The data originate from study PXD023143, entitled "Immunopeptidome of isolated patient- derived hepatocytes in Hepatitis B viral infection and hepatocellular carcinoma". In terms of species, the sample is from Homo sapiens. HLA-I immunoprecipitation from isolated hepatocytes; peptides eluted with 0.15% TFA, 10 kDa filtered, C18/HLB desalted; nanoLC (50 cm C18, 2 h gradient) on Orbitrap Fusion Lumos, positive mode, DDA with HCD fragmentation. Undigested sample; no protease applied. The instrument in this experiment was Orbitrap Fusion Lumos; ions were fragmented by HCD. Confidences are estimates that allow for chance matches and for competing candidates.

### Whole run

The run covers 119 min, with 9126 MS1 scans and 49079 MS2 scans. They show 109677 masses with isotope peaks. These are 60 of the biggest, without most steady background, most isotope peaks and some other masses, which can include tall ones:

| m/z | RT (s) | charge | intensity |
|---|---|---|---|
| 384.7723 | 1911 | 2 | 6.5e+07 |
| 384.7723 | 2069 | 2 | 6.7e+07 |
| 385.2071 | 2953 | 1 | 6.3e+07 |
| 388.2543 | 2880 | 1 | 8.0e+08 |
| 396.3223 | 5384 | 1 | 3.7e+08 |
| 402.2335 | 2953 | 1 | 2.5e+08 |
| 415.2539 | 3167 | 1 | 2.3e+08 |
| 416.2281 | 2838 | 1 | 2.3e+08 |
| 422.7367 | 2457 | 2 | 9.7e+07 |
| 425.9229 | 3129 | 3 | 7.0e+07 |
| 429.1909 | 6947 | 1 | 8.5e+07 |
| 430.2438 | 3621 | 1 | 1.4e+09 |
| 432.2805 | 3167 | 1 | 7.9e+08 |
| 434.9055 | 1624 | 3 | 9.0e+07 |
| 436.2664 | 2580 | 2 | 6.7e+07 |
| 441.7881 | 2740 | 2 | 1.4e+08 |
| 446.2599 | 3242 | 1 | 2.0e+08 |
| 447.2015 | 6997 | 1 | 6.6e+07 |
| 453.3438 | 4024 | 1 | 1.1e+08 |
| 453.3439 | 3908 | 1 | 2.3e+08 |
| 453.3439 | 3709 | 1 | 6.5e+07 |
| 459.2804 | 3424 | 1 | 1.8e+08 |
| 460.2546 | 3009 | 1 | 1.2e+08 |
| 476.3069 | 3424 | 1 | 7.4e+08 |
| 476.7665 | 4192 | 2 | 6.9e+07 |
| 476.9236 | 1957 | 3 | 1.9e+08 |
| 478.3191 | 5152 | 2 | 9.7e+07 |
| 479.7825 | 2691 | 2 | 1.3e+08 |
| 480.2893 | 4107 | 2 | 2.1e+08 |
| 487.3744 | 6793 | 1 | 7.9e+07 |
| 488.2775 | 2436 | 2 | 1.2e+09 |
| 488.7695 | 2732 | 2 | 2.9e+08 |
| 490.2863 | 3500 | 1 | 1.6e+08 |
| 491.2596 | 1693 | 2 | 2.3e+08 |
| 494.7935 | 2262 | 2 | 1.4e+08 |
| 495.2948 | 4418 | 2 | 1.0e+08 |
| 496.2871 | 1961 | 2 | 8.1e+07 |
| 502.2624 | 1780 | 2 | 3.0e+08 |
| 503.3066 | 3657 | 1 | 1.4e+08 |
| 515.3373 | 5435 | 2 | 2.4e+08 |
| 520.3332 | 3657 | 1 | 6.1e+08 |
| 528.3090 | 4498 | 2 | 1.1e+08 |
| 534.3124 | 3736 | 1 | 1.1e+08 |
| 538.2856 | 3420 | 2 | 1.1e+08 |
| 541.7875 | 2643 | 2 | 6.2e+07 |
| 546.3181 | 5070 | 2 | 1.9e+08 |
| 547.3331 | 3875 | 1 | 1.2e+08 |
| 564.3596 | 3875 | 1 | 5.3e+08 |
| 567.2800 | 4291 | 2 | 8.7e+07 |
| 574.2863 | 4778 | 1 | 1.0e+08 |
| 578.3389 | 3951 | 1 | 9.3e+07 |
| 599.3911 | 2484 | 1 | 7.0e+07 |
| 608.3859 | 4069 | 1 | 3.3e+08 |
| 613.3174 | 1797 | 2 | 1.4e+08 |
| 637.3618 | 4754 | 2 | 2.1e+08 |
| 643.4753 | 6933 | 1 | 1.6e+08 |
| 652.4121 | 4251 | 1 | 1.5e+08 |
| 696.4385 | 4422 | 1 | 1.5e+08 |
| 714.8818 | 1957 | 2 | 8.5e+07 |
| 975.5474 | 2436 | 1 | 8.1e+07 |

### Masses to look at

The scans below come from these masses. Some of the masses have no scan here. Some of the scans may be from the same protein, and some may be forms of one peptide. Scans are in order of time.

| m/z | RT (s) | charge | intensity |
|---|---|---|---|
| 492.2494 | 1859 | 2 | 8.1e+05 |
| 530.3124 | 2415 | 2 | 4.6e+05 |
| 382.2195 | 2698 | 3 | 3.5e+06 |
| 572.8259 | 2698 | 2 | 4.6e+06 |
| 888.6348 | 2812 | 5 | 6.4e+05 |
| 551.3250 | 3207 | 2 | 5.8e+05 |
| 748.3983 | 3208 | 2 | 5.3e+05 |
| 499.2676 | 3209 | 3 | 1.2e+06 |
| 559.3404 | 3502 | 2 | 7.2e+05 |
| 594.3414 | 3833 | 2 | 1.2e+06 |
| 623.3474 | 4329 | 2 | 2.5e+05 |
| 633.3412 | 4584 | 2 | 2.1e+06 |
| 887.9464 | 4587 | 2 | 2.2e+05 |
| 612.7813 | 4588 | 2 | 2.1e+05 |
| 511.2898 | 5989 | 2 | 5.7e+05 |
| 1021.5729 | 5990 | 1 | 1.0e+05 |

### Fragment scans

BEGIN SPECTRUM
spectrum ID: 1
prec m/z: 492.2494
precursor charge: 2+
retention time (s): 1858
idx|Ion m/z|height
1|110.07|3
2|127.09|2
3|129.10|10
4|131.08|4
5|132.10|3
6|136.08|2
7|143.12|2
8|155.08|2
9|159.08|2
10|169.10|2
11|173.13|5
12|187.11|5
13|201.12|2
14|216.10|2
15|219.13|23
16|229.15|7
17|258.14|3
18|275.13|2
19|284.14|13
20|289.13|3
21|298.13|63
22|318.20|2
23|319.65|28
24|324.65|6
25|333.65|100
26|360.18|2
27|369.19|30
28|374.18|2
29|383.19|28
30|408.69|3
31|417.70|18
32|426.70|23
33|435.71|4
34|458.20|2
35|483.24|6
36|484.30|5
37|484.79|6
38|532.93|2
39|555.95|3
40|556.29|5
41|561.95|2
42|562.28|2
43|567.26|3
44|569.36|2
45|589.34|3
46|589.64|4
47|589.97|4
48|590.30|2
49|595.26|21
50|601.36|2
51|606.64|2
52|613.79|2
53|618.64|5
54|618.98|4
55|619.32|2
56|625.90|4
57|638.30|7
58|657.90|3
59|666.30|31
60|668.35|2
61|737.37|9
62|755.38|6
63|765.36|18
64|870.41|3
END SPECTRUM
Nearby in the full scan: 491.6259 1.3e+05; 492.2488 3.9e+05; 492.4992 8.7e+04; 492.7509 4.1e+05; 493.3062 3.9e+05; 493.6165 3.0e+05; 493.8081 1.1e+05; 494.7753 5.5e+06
Matched peaks:
132.10,y1
219.13,y2
318.20,y3
458.20,b4
595.26,b5
298.13,b5^2
666.30,b6
333.65,b6^2
765.36,b7
383.19,b7^2
426.70,b8^2
201.12,y2-H2O
289.13,b5-H2O^2
324.65,b6-H2O^2
374.18,b7-H2O^2
417.70,b8-H2O^2
567.26,a5
638.30,a6
737.37,a7
483.24,precursor-H2O^2
169.10,VS-H2O internal
187.11,VS internal
258.14,AVS internal
110.07,imm(H)
Plausible peptides:
* ERDGHAVSI - 98%
Protein: Zinc finger E-box-binding homeobox 2 (ZEB2, O60315)

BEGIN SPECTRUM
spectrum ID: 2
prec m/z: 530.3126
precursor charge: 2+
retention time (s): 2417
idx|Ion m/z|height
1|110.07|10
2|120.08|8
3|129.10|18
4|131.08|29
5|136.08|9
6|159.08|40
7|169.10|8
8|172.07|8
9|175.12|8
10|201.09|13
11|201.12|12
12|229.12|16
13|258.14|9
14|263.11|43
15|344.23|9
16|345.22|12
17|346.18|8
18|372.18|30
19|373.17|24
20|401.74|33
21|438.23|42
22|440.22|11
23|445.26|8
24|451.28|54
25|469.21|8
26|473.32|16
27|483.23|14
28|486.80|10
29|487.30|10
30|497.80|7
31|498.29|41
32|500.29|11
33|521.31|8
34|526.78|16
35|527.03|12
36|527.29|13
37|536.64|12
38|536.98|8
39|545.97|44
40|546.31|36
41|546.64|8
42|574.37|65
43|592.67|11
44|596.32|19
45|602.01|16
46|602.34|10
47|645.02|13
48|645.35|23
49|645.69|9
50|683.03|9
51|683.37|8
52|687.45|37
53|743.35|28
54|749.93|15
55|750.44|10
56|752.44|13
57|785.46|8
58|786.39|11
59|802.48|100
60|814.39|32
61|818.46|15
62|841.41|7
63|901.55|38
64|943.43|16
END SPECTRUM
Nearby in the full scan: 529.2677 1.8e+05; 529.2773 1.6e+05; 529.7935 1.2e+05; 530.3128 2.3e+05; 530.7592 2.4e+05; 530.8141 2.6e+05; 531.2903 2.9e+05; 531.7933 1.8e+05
Matched peaks:
175.12,y1
345.22,y3
473.32,y4
574.37,y5
687.45,y6
344.23,y6^2
802.48,y7
401.74,y7^2
901.55,y8
451.28,y8^2
486.80,y9^2
159.08,b2
258.14,b3
373.17,b4
785.46,y7-NH3
131.08,a2
521.31,precursor-H2O^2
201.12,DI-CO internal
229.12,DI internal
487.30,y9^2 13C
Plausible peptides:
* SAVDITKVAR - 99%
Protein: Gephyrin (GPHN, Q9NQX3)

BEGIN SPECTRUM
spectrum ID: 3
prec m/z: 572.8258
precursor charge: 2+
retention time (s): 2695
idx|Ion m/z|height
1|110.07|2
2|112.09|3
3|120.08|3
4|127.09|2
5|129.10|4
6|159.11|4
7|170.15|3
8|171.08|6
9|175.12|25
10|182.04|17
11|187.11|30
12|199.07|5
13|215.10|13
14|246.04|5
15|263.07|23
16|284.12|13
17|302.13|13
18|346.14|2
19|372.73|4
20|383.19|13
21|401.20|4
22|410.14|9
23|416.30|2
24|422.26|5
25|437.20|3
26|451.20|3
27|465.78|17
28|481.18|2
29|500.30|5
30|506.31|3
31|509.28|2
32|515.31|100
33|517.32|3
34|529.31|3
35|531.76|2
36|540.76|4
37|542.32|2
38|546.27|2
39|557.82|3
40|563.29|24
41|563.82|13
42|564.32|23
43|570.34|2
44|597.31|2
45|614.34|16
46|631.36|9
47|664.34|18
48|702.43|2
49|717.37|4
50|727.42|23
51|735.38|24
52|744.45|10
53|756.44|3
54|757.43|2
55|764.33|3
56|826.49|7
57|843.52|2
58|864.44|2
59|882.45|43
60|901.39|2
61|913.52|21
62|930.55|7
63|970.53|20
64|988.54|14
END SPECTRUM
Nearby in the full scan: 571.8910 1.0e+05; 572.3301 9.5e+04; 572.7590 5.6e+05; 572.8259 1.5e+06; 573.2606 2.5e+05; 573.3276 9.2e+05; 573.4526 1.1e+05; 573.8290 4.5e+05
Matched peaks:
175.12,y1
517.32,y4
631.36,y5
744.45,y6
372.73,y6^2
843.52,y7
422.26,y7^2
930.55,y8
465.78,y8^2
515.31,y9^2
215.10,b2
302.13,b3
401.20,b4
970.53,b9
500.30,y4-NH3
614.34,y5-NH3
727.42,y6-NH3
826.49,y7-NH3
913.52,y8-NH3
506.31,y9-H2O^2
284.12,b3-H2O
383.19,b4-H2O
187.11,a2
563.82,precursor-H2O^2
564.32,precursor-NH3^2
112.09,imm(R-NH3)
Plausible peptides:
* DVSVLNSVRR - 99%
Protein: Cadherin-5 (CDH5, P33151)
Probable co-eluting peptide: DM[Oxidation]FATPQYR, 2+, precursor 572.76. Ions: b2 263.07, b3 410.14, b4 481.18, y4 563.29, y5 664.34, y6 735.38, y7 882.45

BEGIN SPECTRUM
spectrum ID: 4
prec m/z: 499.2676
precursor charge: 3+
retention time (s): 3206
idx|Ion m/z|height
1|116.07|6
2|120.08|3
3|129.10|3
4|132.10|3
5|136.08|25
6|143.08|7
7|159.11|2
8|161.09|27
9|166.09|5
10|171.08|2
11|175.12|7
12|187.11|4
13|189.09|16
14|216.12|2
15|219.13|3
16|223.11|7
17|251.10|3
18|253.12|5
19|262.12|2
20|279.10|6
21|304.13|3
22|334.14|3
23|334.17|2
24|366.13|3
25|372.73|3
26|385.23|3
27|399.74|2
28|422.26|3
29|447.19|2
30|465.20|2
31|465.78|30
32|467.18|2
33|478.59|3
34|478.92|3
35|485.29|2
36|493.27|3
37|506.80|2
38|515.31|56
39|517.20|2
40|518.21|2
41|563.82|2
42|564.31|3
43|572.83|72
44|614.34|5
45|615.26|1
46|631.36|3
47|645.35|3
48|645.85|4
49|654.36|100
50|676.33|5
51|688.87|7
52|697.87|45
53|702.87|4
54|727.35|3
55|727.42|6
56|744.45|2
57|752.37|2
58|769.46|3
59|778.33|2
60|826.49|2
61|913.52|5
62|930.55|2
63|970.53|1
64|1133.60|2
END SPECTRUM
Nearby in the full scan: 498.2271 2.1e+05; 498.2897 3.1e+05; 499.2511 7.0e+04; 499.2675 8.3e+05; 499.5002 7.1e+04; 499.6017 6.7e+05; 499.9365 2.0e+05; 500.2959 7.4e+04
Against scan 3, the neutral mass is about 351.14 Da heavier. Shared peaks include that scan's y1, y5, y6, y6^2, y7^2, y8, y8^2 and y9^2.
Matched peaks:
175.12,y1
631.36,y5
744.45,y6
372.73,y6^2
422.26,y7^2
930.55,y8
465.78,y8^2
515.31,y9^2
572.83,y10^2
654.36,y11^2
697.87,y12^2
189.09,b2
467.18,b4
614.34,y5-NH3
727.42,y6-NH3
826.49,y7-NH3
913.52,y8-NH3
506.80,y9-NH3^2
563.82,y10-H2O^2
564.31,y10-NH3^2
645.35,y11-H2O^2
645.85,y11-NH3^2
688.87,y12-H2O^2
171.08,b2-H2O
334.14,b3-H2O
161.09,a2
493.27,precursor-H2O^3
159.11,VS-CO internal
187.11,VS internal
223.11,SY-CO internal
251.10,SY internal
279.10,YD internal
366.13,SYD internal
465.20,SYDV internal
136.08,imm(Y)
Plausible peptides:
* TSYDVSVLNSVRR - 99%
Protein: Cadherin-5 (CDH5, P33151)

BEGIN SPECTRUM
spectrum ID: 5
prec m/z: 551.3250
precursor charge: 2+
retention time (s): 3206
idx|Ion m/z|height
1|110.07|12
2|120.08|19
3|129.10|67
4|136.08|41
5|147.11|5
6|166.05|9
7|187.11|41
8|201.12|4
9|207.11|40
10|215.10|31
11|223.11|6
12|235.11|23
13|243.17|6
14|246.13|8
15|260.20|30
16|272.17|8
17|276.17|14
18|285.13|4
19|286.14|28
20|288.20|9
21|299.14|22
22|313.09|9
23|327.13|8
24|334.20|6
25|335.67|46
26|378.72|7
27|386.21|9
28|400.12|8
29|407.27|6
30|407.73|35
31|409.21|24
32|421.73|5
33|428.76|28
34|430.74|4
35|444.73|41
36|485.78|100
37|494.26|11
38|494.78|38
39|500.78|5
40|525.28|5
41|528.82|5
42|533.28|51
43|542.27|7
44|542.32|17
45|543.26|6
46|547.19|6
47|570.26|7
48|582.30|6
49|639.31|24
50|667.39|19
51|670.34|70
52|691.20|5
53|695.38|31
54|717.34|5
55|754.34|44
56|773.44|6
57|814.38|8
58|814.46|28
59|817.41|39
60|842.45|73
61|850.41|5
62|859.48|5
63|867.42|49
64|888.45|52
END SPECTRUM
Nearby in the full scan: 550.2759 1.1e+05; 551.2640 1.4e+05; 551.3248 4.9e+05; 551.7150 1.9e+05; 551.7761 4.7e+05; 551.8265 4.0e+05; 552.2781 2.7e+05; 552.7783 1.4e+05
Matched peaks:
260.20,y2
407.27,y3
525.28,b4
582.30,b5
695.38,b6
842.45,b7
421.73,b7^2
485.78,b8^2
243.17,y2-NH3
667.39,a6
814.46,a7
542.32,precursor-H2O^2
120.08,imm(F)
Plausible peptides:
* [Gln->pyro-Glu]-QREKGIFKL - 98%
Protein: ETS-related transcription factor Elf-1 (ELF1, P32519) (or a close relative)

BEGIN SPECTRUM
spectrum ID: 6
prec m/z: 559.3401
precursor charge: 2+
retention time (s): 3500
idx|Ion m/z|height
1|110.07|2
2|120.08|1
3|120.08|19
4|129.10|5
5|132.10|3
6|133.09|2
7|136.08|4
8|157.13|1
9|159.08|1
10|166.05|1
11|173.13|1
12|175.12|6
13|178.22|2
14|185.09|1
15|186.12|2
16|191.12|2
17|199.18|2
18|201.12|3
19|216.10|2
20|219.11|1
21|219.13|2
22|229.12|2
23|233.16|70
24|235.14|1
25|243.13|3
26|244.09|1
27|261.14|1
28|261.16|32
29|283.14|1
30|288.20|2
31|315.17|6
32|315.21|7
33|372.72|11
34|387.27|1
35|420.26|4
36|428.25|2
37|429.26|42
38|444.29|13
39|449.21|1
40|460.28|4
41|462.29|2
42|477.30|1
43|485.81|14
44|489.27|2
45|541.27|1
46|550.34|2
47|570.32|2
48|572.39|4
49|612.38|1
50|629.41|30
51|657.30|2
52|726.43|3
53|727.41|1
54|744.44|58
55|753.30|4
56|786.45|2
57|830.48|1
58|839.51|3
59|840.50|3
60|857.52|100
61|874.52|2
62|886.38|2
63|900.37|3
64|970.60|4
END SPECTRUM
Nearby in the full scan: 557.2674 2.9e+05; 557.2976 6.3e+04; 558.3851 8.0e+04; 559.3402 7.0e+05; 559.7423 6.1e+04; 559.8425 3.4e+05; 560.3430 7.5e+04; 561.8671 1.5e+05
Matched peaks:
175.12,y1
288.20,y2
387.27,y3
444.29,y4
572.39,y5
629.41,y6
315.21,y6^2
744.44,y7
372.72,y7^2
857.52,y8
429.26,y8^2
970.60,y9
485.81,y9^2
261.16,b2
489.27,b4
830.48,b8
612.38,y6-NH3
726.43,y7-H2O
727.41,y7-NH3
839.51,y8-H2O
840.50,y8-NH3
420.26,y8-H2O^2
233.16,a2
550.34,precursor-H2O^2
186.12,GK internal
201.12,ID-CO internal
229.12,ID internal
120.08,imm(F)
Plausible peptides:
* FIIDGKGVLR - 99%
Protein: Peroxiredoxin-2 (PRDX2, P32119)

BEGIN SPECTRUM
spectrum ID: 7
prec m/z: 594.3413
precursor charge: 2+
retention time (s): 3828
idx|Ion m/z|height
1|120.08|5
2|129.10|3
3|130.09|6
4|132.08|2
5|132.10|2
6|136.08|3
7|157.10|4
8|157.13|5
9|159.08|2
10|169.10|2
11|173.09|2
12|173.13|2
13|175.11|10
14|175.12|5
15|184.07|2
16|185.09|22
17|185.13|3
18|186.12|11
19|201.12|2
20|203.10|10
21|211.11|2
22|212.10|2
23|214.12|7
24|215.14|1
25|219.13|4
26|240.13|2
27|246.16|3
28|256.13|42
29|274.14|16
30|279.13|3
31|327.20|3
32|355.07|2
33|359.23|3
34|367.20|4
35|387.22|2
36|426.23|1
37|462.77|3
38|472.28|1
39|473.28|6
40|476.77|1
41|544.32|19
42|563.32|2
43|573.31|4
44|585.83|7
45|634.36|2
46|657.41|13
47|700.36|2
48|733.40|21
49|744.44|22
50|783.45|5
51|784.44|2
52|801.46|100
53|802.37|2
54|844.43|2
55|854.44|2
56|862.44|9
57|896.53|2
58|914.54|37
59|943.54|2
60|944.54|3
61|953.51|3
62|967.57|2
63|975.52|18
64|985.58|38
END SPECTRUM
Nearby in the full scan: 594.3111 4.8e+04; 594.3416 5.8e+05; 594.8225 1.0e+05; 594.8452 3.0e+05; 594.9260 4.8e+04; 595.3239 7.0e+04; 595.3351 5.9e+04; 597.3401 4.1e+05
Matched peaks:
175.12,y1
246.16,y2
473.28,y4
544.32,y5
657.41,y6
744.44,y7
801.46,y8
914.54,y9
985.58,y10
203.10,b2
274.14,b3
387.22,b4
783.45,y8-H2O
784.44,y8-NH3
896.53,y9-H2O
967.57,y10-H2O
185.09,b2-H2O
256.13,b3-H2O
426.23,b5-H2O
175.11,a2
359.23,a4
585.83,precursor-NH3^2
157.13,AL-CO internal
173.09,TA internal
173.13,SL-CO internal
185.13,AL internal
201.12,SL internal
Plausible peptides:
* TTALGSLANIAR - 99%
Protein: Symplekin (SYMPK, Q92797)

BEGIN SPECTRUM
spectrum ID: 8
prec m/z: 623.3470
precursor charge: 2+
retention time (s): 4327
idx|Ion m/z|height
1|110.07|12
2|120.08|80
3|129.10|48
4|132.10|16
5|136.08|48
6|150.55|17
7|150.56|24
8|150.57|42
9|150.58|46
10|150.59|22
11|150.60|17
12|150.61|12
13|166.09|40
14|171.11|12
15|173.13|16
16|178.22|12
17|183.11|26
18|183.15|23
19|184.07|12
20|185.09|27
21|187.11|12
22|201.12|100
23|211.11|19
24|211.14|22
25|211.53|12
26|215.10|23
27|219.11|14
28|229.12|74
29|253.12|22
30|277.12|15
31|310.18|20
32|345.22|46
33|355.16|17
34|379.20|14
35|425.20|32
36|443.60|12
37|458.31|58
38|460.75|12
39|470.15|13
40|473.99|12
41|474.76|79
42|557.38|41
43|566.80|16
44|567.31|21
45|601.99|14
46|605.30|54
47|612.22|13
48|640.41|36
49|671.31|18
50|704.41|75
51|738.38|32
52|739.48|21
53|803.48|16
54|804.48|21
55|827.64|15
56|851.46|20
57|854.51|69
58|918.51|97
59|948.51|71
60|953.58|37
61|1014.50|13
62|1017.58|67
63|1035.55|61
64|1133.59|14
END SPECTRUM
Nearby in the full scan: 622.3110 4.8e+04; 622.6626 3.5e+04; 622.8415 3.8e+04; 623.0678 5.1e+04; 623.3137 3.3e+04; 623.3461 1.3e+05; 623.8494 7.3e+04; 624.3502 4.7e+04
Matched peaks:
132.10,y1
345.22,y3
458.31,y4
557.38,y5
704.41,y6
803.48,y7
918.51,y8
1017.58,y9
229.12,b2
640.41,y6-CH4SO
739.48,y7-CH4SO
854.51,y8-CH4SO
953.58,y9-CH4SO
211.11,b2-H2O
310.18,b3-H2O
425.20,b4-H2O
671.31,b6-H2O
201.12,a2
Plausible peptides:
* EVVDVM[Oxidation]VIGRL - 99%
Protein: Gephyrin (GPHN, Q9NQX3)

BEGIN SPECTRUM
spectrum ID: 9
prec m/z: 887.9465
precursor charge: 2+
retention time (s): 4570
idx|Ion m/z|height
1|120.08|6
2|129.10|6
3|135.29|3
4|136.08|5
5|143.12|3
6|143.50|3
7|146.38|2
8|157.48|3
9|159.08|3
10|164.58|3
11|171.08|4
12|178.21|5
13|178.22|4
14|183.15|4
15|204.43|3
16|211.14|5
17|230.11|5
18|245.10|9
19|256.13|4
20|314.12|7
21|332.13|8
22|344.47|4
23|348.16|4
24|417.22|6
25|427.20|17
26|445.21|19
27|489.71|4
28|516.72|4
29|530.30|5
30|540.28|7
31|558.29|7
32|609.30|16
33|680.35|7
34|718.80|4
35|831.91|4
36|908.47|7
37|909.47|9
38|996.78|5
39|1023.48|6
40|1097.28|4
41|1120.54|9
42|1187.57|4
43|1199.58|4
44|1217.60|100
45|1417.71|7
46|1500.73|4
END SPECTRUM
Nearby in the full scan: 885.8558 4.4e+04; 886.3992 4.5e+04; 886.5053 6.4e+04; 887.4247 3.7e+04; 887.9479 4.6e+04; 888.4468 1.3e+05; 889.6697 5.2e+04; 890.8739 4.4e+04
Matched peaks:
680.35,y5
908.47,y7
1120.54,y9
1217.60,y10
609.30,y10^2
1417.71,y12
211.14,b2
445.21,b4
558.29,b5
1199.58,y10-H2O
427.20,b4-H2O
540.28,b5-H2O
183.15,a2
417.22,a4
530.30,a5
245.10,PM[Oxidation] internal
314.12,PM[Oxidation]S-H2O internal
332.13,PM[Oxidation]S internal
348.16,M[Oxidation]SL internal
120.08,imm(F)
Plausible peptides:
* IPM[Oxidation]SLPPDVEFNRPF - 99%
Protein: Alpha-1-antiproteinase (SERPINA1, P34955, Bos taurus), a common contaminant

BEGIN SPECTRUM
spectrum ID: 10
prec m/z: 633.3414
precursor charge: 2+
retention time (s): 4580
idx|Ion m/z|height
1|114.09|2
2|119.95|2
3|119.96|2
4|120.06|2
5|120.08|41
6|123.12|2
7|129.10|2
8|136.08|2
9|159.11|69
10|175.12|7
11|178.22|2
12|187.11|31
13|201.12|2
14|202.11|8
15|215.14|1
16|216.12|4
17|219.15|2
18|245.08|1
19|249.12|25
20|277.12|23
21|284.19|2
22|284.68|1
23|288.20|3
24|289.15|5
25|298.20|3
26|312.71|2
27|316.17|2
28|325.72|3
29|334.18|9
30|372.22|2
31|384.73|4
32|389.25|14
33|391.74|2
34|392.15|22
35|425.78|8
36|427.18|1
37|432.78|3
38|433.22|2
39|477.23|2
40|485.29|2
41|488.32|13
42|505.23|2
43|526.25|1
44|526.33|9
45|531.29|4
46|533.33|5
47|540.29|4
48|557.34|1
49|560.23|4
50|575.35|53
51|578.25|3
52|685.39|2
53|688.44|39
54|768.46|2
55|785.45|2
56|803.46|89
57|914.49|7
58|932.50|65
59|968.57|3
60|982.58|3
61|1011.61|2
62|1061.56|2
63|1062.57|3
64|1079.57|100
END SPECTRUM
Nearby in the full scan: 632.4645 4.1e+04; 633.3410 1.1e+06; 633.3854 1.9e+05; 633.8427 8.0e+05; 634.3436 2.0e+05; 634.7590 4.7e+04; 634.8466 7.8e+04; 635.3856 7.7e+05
Matched peaks:
175.12,y1
288.20,y2
389.25,y3
488.32,y4
575.35,y5
688.44,y6
803.46,y7
932.50,y8
1079.57,y9
540.29,y9^2
187.11,b2
334.18,b3
578.25,b5
372.22,y3-NH3
557.34,y5-H2O
785.45,y7-H2O
914.49,y8-H2O
1061.56,y9-H2O
531.29,y9-H2O^2
316.17,b3-H2O
560.23,b5-H2O
159.11,a2
201.12,LS internal
215.14,TL internal
245.08,ED internal
249.12,FE-CO internal
277.12,FE internal
392.15,FED internal
505.23,FEDL internal
120.08,imm(F)
Plausible peptides:
* SVFEDLSVTLR - 99%
Protein: Renin receptor (ATP6AP2, O75787)

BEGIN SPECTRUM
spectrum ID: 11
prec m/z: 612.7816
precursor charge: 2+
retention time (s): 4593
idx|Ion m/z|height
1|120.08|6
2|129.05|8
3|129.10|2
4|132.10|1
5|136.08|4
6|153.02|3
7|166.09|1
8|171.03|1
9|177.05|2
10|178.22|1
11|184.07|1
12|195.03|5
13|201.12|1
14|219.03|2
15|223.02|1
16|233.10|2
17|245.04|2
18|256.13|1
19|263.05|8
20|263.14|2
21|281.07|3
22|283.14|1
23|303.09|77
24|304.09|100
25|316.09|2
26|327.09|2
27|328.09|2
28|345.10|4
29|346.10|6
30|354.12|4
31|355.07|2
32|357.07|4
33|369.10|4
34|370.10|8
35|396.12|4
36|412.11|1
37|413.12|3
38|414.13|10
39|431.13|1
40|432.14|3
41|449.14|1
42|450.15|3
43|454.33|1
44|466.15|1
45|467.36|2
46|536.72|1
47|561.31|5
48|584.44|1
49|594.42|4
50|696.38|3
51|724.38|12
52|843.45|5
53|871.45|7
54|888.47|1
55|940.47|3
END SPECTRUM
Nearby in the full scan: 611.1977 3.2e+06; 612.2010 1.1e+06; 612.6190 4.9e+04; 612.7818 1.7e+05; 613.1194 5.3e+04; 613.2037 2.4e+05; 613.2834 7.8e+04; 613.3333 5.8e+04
Matched peaks:
166.09,y1
561.31,b5
724.38,b6
696.38,a6
120.08,imm(F)
136.08,imm(Y)
Plausible peptides:
* KTHPPYTMCF - 30%
* something else - 70%
Protein: FERM domain-containing protein 3 (FRMD3, A2A2Y4), if the peptide is right

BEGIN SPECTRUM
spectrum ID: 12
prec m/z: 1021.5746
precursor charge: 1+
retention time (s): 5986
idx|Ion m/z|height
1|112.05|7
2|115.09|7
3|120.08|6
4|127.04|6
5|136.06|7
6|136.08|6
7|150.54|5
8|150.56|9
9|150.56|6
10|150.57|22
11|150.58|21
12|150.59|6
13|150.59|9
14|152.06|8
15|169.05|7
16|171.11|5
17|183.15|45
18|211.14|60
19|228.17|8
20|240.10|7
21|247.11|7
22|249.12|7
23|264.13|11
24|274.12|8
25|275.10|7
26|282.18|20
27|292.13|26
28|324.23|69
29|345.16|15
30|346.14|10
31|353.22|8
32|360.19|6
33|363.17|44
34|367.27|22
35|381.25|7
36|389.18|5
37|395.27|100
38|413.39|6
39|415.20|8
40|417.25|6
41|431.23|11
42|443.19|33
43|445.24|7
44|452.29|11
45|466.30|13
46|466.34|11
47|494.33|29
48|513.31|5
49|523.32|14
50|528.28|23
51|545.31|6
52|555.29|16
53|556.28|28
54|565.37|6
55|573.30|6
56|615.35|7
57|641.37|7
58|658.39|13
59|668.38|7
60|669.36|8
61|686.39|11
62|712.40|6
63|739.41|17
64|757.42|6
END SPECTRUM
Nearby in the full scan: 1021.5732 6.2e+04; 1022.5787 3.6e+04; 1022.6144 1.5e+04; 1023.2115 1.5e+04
Matched peaks:
292.13,b2
363.17,b3
573.30,b5
686.39,b6
757.42,b7
443.19,b4-NH3
555.29,b5-H2O
556.28,b5-NH3
668.38,b6-H2O
669.36,b6-NH3
739.41,b7-H2O
264.13,a2
545.31,a5
658.39,a6
282.18,APL internal
324.23,PLL internal
395.27,APLL internal
445.24,YAPL internal
494.33,PLLAV internal
120.08,imm(F)
136.08,imm(Y)
Plausible peptides:
* QYAPLLAVF - 99%
Protein: eIF5-mimic protein 1 (BZW2, Q9Y6E2)

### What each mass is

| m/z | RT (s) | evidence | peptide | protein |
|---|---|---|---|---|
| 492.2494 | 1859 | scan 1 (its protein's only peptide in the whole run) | ERDGHAVSI | ZEB2 (rests on one peptide) |
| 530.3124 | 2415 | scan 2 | SAVDITKVAR | GPHN |
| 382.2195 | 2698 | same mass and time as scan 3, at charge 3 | DVSVLNSVRR | CDH5 |
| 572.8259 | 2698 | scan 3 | DVSVLNSVRR | CDH5 |
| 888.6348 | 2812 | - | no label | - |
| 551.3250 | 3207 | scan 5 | [Gln->pyro-Glu]-QREKGIFKL | ELF1 (or a close relative) |
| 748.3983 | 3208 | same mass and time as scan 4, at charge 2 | TSYDVSVLNSVRR | CDH5 |
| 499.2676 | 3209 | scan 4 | TSYDVSVLNSVRR | CDH5 |
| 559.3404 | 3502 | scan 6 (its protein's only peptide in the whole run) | FIIDGKGVLR | PRDX2 (rests on one peptide) |
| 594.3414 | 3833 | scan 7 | TTALGSLANIAR | SYMPK |
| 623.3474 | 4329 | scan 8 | EVVDVM[Oxidation]VIGRL | GPHN |
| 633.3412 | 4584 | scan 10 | SVFEDLSVTLR | ATP6AP2 |
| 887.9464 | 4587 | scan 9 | IPM[Oxidation]SLPPDVEFNRPF | SERPINA1 of Bos taurus, a contaminant |
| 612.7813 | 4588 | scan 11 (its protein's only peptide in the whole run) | KTHPPYTMCF (only a guess) | FRMD3, if the peptide is right (rests on one peptide) |
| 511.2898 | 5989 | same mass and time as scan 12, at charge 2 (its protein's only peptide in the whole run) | QYAPLLAVF | BZW2 (rests on one peptide) |
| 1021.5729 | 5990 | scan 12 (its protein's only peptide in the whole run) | QYAPLLAVF | BZW2 (rests on one peptide) |

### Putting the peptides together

- Scans 2 and 8: 2 peptides of Gephyrin (GPHN, Q9NQX3). These scans cover residues 305-314 and 726-736 of its 736 residues.
- Scans 3 and 4: 2 peptides of Cadherin-5 (CDH5, P33151). These scans cover residues 656-668 of its 784 residues.